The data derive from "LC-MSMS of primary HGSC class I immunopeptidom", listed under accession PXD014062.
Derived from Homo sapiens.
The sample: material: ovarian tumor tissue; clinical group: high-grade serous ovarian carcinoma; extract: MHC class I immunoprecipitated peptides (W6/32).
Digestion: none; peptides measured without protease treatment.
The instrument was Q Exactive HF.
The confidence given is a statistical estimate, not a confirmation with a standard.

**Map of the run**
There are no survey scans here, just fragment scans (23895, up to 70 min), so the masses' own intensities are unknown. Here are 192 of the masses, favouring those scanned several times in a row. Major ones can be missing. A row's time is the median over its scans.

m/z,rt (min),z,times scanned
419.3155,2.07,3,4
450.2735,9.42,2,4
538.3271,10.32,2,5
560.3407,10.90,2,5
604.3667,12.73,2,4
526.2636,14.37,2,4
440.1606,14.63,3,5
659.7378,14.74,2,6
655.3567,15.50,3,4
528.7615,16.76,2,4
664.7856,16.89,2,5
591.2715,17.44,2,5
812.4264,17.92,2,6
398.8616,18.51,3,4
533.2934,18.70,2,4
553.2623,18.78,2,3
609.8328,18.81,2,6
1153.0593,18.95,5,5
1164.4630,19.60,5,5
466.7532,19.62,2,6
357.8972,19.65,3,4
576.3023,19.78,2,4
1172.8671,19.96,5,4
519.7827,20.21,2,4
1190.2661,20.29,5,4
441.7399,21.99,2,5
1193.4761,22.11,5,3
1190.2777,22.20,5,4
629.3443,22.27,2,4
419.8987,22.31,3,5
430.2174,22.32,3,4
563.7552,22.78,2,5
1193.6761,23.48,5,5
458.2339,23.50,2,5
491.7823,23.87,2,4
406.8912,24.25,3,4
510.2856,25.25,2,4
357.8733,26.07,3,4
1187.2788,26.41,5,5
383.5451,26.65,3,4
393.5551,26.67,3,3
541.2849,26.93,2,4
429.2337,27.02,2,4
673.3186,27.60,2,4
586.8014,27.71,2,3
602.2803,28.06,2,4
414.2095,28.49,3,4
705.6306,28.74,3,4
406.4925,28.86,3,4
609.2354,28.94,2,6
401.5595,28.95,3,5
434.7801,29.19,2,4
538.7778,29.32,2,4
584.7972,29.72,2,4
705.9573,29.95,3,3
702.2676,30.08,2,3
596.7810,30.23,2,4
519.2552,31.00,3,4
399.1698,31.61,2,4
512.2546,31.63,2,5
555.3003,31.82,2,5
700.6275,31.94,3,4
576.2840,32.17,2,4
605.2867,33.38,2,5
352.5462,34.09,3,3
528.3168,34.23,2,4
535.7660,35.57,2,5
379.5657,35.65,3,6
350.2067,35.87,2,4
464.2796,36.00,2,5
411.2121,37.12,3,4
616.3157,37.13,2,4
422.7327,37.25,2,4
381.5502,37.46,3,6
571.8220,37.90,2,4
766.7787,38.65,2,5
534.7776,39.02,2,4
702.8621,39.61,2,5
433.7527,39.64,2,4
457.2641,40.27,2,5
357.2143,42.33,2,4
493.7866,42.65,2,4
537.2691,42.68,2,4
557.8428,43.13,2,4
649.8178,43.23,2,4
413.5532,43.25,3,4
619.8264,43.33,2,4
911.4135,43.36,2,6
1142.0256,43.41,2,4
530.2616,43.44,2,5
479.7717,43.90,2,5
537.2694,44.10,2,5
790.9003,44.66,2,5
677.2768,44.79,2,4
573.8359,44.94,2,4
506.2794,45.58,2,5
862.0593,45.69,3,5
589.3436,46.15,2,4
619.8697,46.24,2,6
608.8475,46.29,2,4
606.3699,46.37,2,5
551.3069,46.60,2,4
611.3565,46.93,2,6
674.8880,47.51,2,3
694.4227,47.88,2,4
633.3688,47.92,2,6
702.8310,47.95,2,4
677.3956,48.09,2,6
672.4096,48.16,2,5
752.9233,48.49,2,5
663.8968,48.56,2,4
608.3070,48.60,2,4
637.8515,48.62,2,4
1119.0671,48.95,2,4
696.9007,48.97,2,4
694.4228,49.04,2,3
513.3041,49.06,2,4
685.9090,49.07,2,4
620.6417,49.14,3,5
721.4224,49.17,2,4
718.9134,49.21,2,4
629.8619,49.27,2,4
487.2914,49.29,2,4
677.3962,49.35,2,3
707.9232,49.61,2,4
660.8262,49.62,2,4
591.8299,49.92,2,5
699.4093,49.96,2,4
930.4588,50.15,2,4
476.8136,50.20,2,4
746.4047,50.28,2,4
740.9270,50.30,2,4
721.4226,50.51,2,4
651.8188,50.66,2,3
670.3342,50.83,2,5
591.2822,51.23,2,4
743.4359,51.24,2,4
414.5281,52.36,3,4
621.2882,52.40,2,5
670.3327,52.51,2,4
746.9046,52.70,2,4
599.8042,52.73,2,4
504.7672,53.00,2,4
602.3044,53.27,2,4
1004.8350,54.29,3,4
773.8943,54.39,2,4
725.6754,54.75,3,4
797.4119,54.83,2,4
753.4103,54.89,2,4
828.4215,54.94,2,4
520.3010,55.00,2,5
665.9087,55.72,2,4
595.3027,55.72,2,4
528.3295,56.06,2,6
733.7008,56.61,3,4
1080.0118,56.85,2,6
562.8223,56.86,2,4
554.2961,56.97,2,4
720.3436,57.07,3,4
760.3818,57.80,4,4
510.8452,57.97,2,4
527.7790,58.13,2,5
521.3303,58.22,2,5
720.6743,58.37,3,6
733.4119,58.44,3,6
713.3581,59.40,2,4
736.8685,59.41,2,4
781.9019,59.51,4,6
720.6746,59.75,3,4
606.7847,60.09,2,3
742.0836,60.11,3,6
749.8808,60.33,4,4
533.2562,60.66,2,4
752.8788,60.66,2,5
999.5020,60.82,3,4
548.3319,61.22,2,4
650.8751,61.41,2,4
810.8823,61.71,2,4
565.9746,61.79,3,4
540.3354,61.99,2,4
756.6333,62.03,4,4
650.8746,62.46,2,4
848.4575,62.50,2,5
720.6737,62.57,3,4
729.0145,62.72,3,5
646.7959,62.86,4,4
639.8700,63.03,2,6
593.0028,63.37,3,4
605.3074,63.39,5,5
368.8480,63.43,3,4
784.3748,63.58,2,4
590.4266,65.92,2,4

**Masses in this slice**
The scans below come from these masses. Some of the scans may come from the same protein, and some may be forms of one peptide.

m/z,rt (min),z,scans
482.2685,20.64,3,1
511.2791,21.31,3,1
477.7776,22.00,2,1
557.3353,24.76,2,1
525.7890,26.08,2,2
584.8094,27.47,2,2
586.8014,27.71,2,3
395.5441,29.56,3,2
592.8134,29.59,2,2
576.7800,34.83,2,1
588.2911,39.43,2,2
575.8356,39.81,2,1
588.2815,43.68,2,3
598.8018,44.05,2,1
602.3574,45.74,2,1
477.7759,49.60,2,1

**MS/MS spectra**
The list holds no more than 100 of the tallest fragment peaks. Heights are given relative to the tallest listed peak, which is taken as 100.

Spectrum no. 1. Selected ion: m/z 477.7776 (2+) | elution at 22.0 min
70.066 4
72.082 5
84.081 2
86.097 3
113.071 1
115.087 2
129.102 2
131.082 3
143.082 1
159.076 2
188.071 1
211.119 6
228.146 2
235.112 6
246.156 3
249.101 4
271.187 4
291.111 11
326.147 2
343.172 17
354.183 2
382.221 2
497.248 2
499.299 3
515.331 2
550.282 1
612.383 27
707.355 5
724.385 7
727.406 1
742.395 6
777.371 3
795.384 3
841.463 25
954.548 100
Labelled peaks: {"y5": 515.33, "y6": 612.38, "y7": 727.41, "b2": 228.15, "b3": 343.17, "b5": 497.25, "b7": 724.39, "b2-17": 211.12, "b3-17": 326.15, "b7-17": 707.36, "b7-17^2": 354.18, "precursor": 954.55, "int PGAR": 382.22, "P immonium": 70.07, "V immonium": 72.08, "L/I immonium": 86.10}
ID: ARDPGARVL
Posterior probability: 99%
Source protein: Apoptosis-inducing factor 1, mitochondrial (AIFM1, O95831)

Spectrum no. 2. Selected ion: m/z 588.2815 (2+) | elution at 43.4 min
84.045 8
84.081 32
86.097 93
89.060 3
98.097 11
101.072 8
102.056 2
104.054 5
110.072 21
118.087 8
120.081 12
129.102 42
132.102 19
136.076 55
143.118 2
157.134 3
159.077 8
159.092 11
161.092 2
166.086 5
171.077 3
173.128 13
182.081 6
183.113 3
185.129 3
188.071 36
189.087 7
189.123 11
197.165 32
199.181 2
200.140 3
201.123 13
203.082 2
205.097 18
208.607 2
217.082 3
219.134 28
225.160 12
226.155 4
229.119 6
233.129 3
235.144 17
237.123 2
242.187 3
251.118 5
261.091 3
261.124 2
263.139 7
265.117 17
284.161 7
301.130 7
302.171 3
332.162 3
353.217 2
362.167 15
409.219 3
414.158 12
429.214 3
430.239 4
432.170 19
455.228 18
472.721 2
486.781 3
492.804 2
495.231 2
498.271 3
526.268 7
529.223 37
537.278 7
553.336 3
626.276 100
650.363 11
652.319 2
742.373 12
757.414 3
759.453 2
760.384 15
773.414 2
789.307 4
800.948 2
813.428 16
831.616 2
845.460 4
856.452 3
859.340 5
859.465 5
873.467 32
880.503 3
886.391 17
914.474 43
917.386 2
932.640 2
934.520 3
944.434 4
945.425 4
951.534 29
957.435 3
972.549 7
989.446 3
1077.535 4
Labelled peaks: {"y1": 132.10, "y2": 219.13, "b2": 301.13, "b3": 432.17, "b4": 529.22, "b5": 626.28, "b6^2": 362.17, "b7": 886.39, "b8": 957.44, "y2-18": 201.12, "b3-18": 414.16, "int PYA": 332.16, "int PPYA": 429.21, "int PPPY": 455.23, "int PPPYA": 526.27, "L/I immonium": 86.10, "M immonium": 104.05, "H immonium": 110.07, "Y immonium": 136.08}
ID: HYMPPPYASL
Posterior probability: 99%
Source protein: E3 ubiquitin-protein ligase Arkadia (RNF111, Q6ZNA4)

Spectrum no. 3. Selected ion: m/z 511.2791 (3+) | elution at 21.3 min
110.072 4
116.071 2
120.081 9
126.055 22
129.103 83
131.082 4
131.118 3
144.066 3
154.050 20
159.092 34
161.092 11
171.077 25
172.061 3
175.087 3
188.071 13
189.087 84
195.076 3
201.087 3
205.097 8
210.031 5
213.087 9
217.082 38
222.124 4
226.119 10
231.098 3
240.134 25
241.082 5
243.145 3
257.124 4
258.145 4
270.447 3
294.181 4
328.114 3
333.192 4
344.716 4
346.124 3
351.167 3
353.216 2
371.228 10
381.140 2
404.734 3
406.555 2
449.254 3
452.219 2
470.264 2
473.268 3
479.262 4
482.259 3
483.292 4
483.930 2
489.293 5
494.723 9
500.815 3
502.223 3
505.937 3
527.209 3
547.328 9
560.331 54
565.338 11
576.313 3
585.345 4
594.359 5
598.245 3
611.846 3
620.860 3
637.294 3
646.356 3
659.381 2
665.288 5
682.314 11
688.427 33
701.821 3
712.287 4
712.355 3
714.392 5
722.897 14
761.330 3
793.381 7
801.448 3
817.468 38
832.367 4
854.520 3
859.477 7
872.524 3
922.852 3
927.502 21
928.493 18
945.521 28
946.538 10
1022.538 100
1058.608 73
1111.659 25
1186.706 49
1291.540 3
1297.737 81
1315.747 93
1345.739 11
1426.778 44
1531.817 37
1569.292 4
Labelled peaks: {"y1": 205.10, "y2": 333.19, "y3": 489.29, "y4": 560.33, "y5": 688.43, "y5^2": 344.72, "y6": 817.47, "y7": 945.52, "y7^2": 473.27, "y8": 1058.61, "y9": 1186.71, "y10": 1315.75, "y11^2": 722.90, "b2": 217.08, "b3": 346.12, "y7-17": 928.49, "y9-17^2": 585.35, "y10-18": 1297.74, "y11-18": 1426.78, "y11-17^2": 714.39, "b3-18": 328.11, "a2": 189.09, "precursor": 1531.82, "int EK-18": 240.13, "int EK": 258.15, "int EKL-18": 353.22, "int EKL": 371.23, "W immonium": 159.09}
ID: SEEKLQEKARKW
Posterior probability: 99%
Source protein: Pre-mRNA-processing-splicing factor 8 (PRPF8, Q6P2Q9)

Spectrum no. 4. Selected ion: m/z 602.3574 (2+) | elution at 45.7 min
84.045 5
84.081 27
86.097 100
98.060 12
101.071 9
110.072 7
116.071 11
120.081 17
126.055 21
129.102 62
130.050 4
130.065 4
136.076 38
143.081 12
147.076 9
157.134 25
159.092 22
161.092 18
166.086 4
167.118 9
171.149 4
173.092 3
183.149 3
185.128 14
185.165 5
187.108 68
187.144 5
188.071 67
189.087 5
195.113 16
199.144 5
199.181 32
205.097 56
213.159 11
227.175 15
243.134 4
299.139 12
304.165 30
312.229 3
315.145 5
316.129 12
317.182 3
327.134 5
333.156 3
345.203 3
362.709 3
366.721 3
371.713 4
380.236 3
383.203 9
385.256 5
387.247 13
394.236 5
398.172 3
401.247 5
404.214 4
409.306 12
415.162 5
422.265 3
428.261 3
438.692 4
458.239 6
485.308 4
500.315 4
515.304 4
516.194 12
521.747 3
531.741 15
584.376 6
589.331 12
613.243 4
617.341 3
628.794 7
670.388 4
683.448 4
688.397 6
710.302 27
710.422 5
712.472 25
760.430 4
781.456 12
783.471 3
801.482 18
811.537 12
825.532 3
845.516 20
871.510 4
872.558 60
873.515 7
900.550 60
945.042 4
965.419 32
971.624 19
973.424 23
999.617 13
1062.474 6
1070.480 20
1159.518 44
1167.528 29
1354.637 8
Labelled peaks: {"y1": 205.10, "y2": 304.17, "b2": 189.09, "b3": 317.18, "b4": 404.21, "b6": 589.33, "b7": 688.40, "b8": 801.48, "b8^2": 401.25, "b9": 900.55, "b10": 999.62, "b10^2": 500.32, "b7-18": 670.39, "b8-18": 783.47, "a2": 161.09, "a9": 872.56, "a10": 971.62, "int VLV": 312.23, "K-17 immonium": 84.08, "L/I immonium": 86.10, "W immonium": 159.09}
ID: STKSGKVLVVW
Posterior probability: 99%
Source protein: SH3 domain-binding protein 2 (SH3BP2, P78314)

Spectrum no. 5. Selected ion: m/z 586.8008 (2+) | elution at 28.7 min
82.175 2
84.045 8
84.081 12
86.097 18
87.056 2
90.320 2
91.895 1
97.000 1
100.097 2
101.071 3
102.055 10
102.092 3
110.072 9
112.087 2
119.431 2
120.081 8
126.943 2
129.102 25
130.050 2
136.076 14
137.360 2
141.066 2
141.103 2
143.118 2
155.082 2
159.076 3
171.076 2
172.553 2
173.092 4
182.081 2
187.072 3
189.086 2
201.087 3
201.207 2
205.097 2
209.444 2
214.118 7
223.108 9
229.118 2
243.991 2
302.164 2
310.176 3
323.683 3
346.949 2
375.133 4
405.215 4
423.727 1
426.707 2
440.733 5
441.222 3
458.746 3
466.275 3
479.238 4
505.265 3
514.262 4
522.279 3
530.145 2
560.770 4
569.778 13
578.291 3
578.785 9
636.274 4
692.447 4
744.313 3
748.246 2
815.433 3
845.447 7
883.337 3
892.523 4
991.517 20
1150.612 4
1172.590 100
Labelled peaks: -
ID: not identified

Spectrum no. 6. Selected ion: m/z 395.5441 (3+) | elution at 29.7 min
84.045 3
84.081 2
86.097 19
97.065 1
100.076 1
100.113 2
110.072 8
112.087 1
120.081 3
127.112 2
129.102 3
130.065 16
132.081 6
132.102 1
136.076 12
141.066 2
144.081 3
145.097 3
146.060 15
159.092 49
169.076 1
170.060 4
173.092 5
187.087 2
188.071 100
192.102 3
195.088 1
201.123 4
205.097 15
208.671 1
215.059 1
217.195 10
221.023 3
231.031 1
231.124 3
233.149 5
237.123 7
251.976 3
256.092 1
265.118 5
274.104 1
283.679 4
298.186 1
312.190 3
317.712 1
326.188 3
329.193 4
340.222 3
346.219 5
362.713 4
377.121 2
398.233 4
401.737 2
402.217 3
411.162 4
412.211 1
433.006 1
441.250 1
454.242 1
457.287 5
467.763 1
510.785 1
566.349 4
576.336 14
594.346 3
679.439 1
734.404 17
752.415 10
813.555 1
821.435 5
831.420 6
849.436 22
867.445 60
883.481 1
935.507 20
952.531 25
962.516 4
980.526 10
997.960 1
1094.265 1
Labelled peaks: {"y1": 205.10, "b2": 173.09, "b3": 329.19, "b4": 457.29, "b5": 594.35, "b6^2": 326.19, "b7": 752.42, "b8": 867.45, "b9": 980.53, "y1-18": 187.09, "b5-18": 576.34, "b7-18": 734.40, "b8-18": 849.44, "b9-18": 962.52, "a2": 145.10, "a5": 566.35, "a9": 952.53, "int HG": 195.09, "int GTD-18": 256.09, "int GTD": 274.10, "int HGTD": 411.16, "K-17 immonium": 84.08, "L/I immonium": 86.10, "H immonium": 110.07, "R-17 immonium": 112.09, "W immonium": 159.09}
ID: ATRKHGTDLW
Posterior probability: 99%
Source protein: ADP-ribosylation factor GTPase-activating protein 3 (ARFGAP3, Q9NP61)

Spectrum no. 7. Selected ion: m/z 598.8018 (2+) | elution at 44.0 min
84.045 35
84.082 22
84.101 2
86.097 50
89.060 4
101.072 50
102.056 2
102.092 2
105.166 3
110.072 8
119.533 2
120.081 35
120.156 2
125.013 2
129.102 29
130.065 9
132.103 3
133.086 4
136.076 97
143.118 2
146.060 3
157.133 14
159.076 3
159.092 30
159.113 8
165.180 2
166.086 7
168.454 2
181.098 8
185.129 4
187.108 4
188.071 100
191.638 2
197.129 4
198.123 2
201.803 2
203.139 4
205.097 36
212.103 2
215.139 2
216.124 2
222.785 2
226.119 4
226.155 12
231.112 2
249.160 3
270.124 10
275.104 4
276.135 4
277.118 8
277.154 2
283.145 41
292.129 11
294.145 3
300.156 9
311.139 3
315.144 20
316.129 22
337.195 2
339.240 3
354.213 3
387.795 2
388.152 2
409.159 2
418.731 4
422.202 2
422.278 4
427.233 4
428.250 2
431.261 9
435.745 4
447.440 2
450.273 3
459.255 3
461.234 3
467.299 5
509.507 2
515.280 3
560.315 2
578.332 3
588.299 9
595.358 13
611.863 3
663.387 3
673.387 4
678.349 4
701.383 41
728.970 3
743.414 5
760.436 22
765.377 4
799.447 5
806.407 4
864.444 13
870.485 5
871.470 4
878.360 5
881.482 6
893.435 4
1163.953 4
Labelled peaks: {"y1": 205.10, "b2": 187.11, "b5": 459.26, "b6": 588.30, "b7": 701.38, "b8": 864.44, "y2-18": 315.14, "y2-17": 316.13, "a2": 159.11, "a5": 431.26, "a7": 673.39, "int GEL": 300.16, "int KGEL": 428.25, "E-18 immonium": 84.05, "K-17 immonium": 84.08, "L/I immonium": 86.10, "Q immonium": 101.07, "E immonium": 102.06, "Y immonium": 136.08, "W immonium": 159.09}
ID: VSSKGELYQW
Posterior probability: 90%
Source protein: E3 ubiquitin-protein ligase UBR5 (UBR5, O95071)

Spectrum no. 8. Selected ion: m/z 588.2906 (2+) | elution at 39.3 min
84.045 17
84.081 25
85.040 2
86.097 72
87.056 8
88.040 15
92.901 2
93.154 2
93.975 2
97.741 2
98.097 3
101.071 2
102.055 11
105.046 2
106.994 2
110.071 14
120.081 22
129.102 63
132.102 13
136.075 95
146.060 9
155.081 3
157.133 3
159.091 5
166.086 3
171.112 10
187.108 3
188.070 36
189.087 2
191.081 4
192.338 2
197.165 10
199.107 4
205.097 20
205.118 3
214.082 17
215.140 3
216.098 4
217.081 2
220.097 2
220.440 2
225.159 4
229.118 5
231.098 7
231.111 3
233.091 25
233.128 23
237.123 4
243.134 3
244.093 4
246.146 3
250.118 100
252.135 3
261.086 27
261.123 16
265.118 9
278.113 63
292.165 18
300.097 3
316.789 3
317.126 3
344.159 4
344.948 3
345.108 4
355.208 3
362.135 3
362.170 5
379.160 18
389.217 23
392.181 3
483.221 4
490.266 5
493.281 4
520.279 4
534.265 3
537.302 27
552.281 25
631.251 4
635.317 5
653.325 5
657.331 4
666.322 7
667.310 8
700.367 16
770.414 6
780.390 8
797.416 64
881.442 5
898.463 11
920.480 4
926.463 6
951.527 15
Labelled peaks: {"y1": 132.10, "y2": 246.15, "y4": 537.30, "y5": 700.37, "y6": 797.42, "y7": 898.46, "b2": 278.11, "b3": 379.16, "y2-17": 229.12, "y3-17": 392.18, "y4-17": 520.28, "y6-17": 780.39, "y7-17": 881.44, "b2-17": 261.09, "b3-17": 362.14, "a1": 87.06, "a2": 250.12, "int TP-28": 171.11, "int TP": 199.11, "int PY-28": 233.13, "int YT-28": 237.12, "int PY": 261.12, "int YT": 265.12, "int YK": 292.17, "int YTP-18": 344.16, "int YTP": 362.17, "int PYK": 389.22, "int TPYK": 490.27, "int PYKY": 552.28, "int PYKYN": 666.32, "K-17 immonium": 84.08, "L/I immonium": 86.10, "Y immonium": 136.08}
ID: NYTPYKYNL
Posterior probability: 99%
Source protein: Homogentisate 1,2-dioxygenase (HGD, Q93099)

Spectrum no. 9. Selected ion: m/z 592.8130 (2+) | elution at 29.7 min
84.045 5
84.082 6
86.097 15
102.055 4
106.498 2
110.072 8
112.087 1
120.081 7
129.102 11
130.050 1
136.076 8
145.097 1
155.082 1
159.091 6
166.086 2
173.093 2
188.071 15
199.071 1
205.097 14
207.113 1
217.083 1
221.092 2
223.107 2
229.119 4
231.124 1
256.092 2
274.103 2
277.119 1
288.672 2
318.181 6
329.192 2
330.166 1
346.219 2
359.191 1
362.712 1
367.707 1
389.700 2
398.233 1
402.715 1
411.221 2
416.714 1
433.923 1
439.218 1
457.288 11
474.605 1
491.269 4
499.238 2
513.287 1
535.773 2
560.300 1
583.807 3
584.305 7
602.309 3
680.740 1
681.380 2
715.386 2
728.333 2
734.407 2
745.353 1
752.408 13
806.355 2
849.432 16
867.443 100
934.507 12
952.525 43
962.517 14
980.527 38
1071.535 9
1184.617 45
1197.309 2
The same neutral mass as scan 6, at another charge and at about the same time. Shared peaks include scan 6's b2, b3, b4, b7, b8, b9 and y1.
Labelled peaks: {"y1": 205.10, "y2": 318.18, "y6": 728.33, "b2": 173.09, "b3": 329.19, "b4": 457.29, "b7": 752.41, "b8": 867.44, "b9": 980.53, "b2-18": 155.08, "b5-18^2": 288.67, "b7-18": 734.41, "b7-18^2": 367.71, "b8-18": 849.43, "b9-18": 962.52, "a2": 145.10, "a9": 952.53, "precursor-18^2": 583.81, "precursor": 1184.62, "int TD-18": 199.07, "int TD": 217.08, "int DL": 229.12, "int GTD-18": 256.09, "int GTD": 274.10, "int TDL": 330.17, "K-17 immonium": 84.08, "L/I immonium": 86.10, "H immonium": 110.07, "R-17 immonium": 112.09, "W immonium": 159.09}
ID: ATRKHGTDLW
Posterior probability: 99%
Source protein: ADP-ribosylation factor GTPase-activating protein 3 (ARFGAP3, Q9NP61)

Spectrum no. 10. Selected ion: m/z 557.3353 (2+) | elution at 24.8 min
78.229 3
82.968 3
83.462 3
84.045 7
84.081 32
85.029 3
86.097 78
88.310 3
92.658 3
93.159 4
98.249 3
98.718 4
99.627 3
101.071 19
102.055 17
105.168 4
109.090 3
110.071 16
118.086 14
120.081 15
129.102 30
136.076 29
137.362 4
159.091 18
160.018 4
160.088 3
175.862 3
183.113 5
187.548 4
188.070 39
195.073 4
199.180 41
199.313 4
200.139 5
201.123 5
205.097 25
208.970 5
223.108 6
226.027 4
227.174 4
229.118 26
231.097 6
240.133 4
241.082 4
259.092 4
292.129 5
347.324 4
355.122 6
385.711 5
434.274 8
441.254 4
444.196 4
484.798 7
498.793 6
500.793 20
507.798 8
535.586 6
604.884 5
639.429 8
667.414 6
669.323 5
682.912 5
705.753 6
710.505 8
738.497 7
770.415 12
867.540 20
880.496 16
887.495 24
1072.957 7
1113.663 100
Labelled peaks: {"y1": 118.09, "y7": 887.50, "y8^2": 500.79, "b2": 227.17, "b5": 639.43, "b6": 738.50, "b7": 867.54, "b7^2": 434.27, "b8^2": 498.79, "y2-18": 229.12, "a2": 199.18, "a6": 710.51, "precursor": 1113.66, "E-18 immonium": 84.05, "K-17 immonium": 84.08, "L/I immonium": 86.10, "Q immonium": 101.07, "E immonium": 102.06}
ID: LLQRKVEEV
Posterior probability: 99%
Source protein: Nuclear pore glycoprotein p62 (NUP62, P37198)

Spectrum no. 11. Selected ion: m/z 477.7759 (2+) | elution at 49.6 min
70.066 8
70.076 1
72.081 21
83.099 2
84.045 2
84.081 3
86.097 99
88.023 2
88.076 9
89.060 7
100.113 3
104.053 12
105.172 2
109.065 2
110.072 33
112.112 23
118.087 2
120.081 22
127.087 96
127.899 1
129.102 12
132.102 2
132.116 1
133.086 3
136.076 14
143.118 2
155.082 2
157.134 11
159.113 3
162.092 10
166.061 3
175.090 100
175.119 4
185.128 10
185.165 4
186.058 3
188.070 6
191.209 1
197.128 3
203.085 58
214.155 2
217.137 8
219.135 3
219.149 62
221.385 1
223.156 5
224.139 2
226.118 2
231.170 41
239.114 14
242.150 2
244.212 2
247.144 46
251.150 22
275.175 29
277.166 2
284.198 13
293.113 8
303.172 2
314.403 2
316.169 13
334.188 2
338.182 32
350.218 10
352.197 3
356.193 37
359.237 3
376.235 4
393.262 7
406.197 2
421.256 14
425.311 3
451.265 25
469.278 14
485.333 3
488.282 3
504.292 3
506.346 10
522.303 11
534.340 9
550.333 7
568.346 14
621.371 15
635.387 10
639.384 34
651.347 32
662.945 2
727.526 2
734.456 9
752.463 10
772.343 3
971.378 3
Labelled peaks: {"y1": 118.09, "y2": 219.14, "y3": 356.19, "y4": 469.28, "y5": 568.35, "y6": 639.38, "y7": 752.46, "b2": 203.09, "b3": 316.17, "y3-18": 338.18, "y4-18": 451.27, "y5-18": 550.33, "y6-18": 621.37, "y7-18": 734.46, "a2": 175.09, "int LA-28": 157.13, "int LA": 185.13, "int LH-28": 223.16, "int HT": 239.11, "int LH": 251.15, "int LAV": 284.20, "int LHT-18": 334.19, "int VLH": 350.22, "int LHT": 352.20, "int AVLH": 421.26, "V immonium": 72.08, "L/I immonium": 86.10, "M immonium": 104.05, "H immonium": 110.07}
ID: AMLAVLHTV
Posterior probability: 99%
Source protein: Autophagy-related protein 101 (ATG101, Q9BSB4)

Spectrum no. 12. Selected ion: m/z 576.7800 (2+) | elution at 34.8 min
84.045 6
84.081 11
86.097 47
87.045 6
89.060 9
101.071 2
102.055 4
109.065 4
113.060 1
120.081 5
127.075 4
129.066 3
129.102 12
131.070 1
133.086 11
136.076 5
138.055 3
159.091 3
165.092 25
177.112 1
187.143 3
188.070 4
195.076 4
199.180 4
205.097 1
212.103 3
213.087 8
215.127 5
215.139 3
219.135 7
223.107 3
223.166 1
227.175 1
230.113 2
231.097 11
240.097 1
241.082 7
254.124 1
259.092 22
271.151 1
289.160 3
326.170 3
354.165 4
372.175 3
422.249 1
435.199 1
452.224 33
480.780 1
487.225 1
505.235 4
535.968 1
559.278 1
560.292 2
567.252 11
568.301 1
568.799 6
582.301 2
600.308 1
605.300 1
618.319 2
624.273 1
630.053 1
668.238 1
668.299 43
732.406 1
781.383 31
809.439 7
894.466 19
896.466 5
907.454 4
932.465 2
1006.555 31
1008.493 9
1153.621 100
Labelled peaks: {"y3": 452.22, "y4": 567.25, "y5": 668.30, "y6": 781.38, "y7": 894.47, "b2": 259.09, "b3": 372.18, "y3-17": 435.20, "b2-18": 241.08, "b3-18": 354.17, "b5-18": 568.30, "a1": 102.06, "a2": 231.10, "int LT-28": 187.14, "int LL-28": 199.18, "int LT": 215.14, "int LL": 227.18, "int NR": 271.15, "int TDNR": 487.23, "E-18 immonium": 84.05, "L/I immonium": 86.10, "Y immonium": 136.08}
ID: EELLTDNRY
Posterior probability: 99%
Source protein: Signal recognition particle subunit SRP68 (SRP68, Q9UHB9)

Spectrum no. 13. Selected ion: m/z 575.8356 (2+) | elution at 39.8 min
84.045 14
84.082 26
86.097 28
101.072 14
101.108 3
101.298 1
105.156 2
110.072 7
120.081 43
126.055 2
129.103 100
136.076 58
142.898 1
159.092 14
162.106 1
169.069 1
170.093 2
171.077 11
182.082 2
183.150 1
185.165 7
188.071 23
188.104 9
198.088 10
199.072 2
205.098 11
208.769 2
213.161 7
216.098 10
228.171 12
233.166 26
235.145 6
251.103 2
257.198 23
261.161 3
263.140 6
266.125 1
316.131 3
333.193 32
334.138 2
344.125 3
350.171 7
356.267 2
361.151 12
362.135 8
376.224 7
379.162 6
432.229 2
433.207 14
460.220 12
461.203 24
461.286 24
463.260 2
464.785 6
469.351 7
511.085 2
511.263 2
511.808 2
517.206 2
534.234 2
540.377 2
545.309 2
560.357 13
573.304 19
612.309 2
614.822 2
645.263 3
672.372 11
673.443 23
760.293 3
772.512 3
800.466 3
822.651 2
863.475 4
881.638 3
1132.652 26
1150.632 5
Labelled peaks: {"y1": 205.10, "y2": 333.19, "y3": 461.29, "y4": 560.36, "y5": 673.44, "y6": 772.51, "y8^2": 511.81, "b2": 216.10, "b3": 379.16, "b2-18": 198.09, "b2-17": 199.07, "b3-18": 361.15, "b3-17": 362.14, "b4-18": 460.22, "b4-17": 461.20, "b5-18": 573.30, "b6-18": 672.37, "b7-18": 800.47, "b8-18^2": 464.79, "a1": 101.07, "a2": 188.10, "int VL-28": 185.17, "int VL": 213.16, "int VK": 228.17, "int YV-28": 235.15, "int SY": 251.10, "int KK": 257.20, "int YV": 263.14, "int SYV": 350.17, "int VKK": 356.27, "int YVL": 376.22, "int SYVL": 463.26, "int LVKK": 469.35, "Q-17 immonium": 84.05, "K-17 immonium": 84.08, "L/I immonium": 86.10, "K immonium": 101.11, "Y immonium": 136.08, "W immonium": 159.09}
ID: QSYVLVKKW
Posterior probability: 99%
Source protein: Signal recognition particle subunit SRP68 (SRP68, Q9UHB9)

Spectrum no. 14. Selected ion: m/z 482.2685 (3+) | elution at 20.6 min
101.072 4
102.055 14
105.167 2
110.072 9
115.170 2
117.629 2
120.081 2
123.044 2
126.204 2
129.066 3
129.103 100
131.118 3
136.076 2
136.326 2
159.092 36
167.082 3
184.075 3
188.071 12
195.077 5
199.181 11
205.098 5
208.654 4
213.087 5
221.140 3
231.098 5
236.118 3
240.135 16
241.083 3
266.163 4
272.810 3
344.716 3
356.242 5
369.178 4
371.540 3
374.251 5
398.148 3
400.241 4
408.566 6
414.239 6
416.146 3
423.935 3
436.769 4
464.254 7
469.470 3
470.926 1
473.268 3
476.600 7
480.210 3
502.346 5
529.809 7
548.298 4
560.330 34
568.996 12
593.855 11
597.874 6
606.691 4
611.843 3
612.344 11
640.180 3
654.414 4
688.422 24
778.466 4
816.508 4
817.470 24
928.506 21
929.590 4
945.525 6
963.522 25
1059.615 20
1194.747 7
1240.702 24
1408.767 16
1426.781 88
Against scan 3, this peptide measures about 87.03 Da lighter. Shared peaks include scan 3's y1, y4, y5, y5^2, y6, y7 and y7^2.
Labelled peaks: {"y1": 205.10, "y4": 560.33, "y5": 688.42, "y5^2": 344.72, "y6": 817.47, "y7": 945.53, "y7^2": 473.27, "y8^2": 529.81, "y9^2": 593.86, "b10": 1240.70, "y7-17": 928.51, "b2-18": 241.08, "b3-18": 369.18, "b9-17^2": 548.30, "b10-18^2": 611.84, "b10-17^2": 612.34, "a1": 102.06, "a2": 231.10, "int KAR": 356.24, "Q immonium": 101.07, "W immonium": 159.09}
ID: EEKLQEKARKW
Posterior probability: 99%
Source protein: Pre-mRNA-processing-splicing factor 8 (PRPF8, Q6P2Q9)

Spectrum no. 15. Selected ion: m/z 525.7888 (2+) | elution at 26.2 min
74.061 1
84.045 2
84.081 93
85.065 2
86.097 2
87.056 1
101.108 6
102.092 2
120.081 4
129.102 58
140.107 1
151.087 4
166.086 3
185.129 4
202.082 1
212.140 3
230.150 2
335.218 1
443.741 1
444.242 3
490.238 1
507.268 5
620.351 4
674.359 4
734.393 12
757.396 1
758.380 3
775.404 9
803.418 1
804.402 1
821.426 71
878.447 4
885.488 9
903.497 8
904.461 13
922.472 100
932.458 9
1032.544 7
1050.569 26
Labelled peaks: {"y1": 166.09, "y4": 507.27, "y5": 620.35, "y6": 734.39, "y7": 821.43, "y8": 922.47, "b2": 230.15, "b8": 885.49, "y4-17": 490.24, "y7-18": 803.42, "y7-17": 804.40, "y8-18": 904.46, "b2-18": 212.14, "a1": 101.11, "precursor": 1050.57, "int SN": 202.08, "T immonium": 74.06, "K-17 immonium": 84.08, "L/I immonium": 86.10, "N immonium": 87.06, "F immonium": 120.08}
ID: KTSNIRANF
Posterior probability: 99%
Source protein: Src substrate cortactin (CTTN, Q14247)

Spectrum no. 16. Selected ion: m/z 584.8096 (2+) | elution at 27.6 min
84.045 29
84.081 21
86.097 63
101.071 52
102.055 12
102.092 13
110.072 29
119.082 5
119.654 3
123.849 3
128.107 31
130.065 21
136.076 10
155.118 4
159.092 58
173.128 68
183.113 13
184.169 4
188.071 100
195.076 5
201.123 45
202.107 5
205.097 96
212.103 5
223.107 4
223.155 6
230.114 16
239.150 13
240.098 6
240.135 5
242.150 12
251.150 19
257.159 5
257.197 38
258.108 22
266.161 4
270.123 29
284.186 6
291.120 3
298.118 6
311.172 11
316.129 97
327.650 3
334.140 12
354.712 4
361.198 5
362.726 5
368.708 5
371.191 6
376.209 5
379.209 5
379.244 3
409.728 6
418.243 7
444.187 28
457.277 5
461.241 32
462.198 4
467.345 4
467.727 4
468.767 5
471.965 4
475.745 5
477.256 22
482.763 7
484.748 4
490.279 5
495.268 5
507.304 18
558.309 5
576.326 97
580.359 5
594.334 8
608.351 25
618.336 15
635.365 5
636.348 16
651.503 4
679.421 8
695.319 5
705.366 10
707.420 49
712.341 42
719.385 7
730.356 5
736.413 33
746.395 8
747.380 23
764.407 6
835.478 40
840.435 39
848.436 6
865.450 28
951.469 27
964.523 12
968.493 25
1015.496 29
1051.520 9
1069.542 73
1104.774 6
Labelled peaks: {"y1": 205.10, "y2": 334.14, "y3": 462.20, "y5": 712.34, "y6": 840.44, "y7": 968.49, "y7^2": 484.75, "y8": 1069.54, "b2": 201.12, "b4": 457.28, "b5": 594.33, "b6": 707.42, "b7": 835.48, "b7^2": 418.24, "b8": 964.52, "b8^2": 482.76, "y2-18": 316.13, "y3-18": 444.19, "y5-17": 695.32, "y7-17": 951.47, "y7-18^2": 475.75, "b2-18": 183.11, "b3-18": 311.17, "b5-18": 576.33, "b7-17^2": 409.73, "a2": 173.13, "a6": 679.42, "int TQ-18": 212.10, "int HI-28": 223.16, "int TQ": 230.11, "int QE-18": 240.10, "int IQ": 242.15, "int HI": 251.15, "int QK": 257.16, "int QE": 258.11, "int KH": 266.16, "int IQE": 371.19, "int HIQ": 379.21, "int KHI": 379.24, "int TQKH": 495.27, "int QKHI": 507.30, "E-18 immonium": 84.05, "K-17 immonium": 84.08, "L/I immonium": 86.10, "Q immonium": 101.07, "E immonium": 102.06, "H immonium": 110.07, "W immonium": 159.09}
ID: VTQKHIQEW
Posterior probability: 99%
Source protein: DNA (cytosine-5)-methyltransferase 3A (DNMT3A, Q9Y6K1)

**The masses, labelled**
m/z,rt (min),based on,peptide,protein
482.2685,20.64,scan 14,EEKLQEKARKW,PRPF8
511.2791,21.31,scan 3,SEEKLQEKARKW,PRPF8
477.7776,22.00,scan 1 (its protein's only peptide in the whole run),ARDPGARVL,AIFM1 (rests on one peptide)
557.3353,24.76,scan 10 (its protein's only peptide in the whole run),LLQRKVEEV,NUP62 (rests on one peptide)
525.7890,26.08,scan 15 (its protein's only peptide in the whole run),KTSNIRANF,CTTN (rests on one peptide)
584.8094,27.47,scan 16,VTQKHIQEW,DNMT3A
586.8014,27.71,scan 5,unknown,-
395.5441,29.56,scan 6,ATRKHGTDLW,ARFGAP3
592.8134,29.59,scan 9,ATRKHGTDLW,ARFGAP3
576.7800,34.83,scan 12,EELLTDNRY,SRP68
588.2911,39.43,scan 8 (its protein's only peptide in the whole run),NYTPYKYNL,HGD (rests on one peptide)
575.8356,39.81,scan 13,QSYVLVKKW,SRP68
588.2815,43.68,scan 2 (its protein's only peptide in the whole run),HYMPPPYASL,RNF111 (rests on one peptide)
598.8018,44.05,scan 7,VSSKGELYQW,UBR5
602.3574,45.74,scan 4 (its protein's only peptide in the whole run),STKSGKVLVVW,SH3BP2 (rests on one peptide)
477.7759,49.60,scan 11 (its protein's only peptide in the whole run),AMLAVLHTV,ATG101 (rests on one peptide)

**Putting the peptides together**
- Scans 3 and 14: 2 peptides of Pre-mRNA-processing-splicing factor 8 (PRPF8, Q6P2Q9). These scans cover residues 26-37 of its 2335 residues.
- Scans 12 and 13: 2 peptides of Signal recognition particle subunit SRP68 (SRP68, Q9UHB9). These scans cover residues 115-123 and 471-479 of its 627 residues.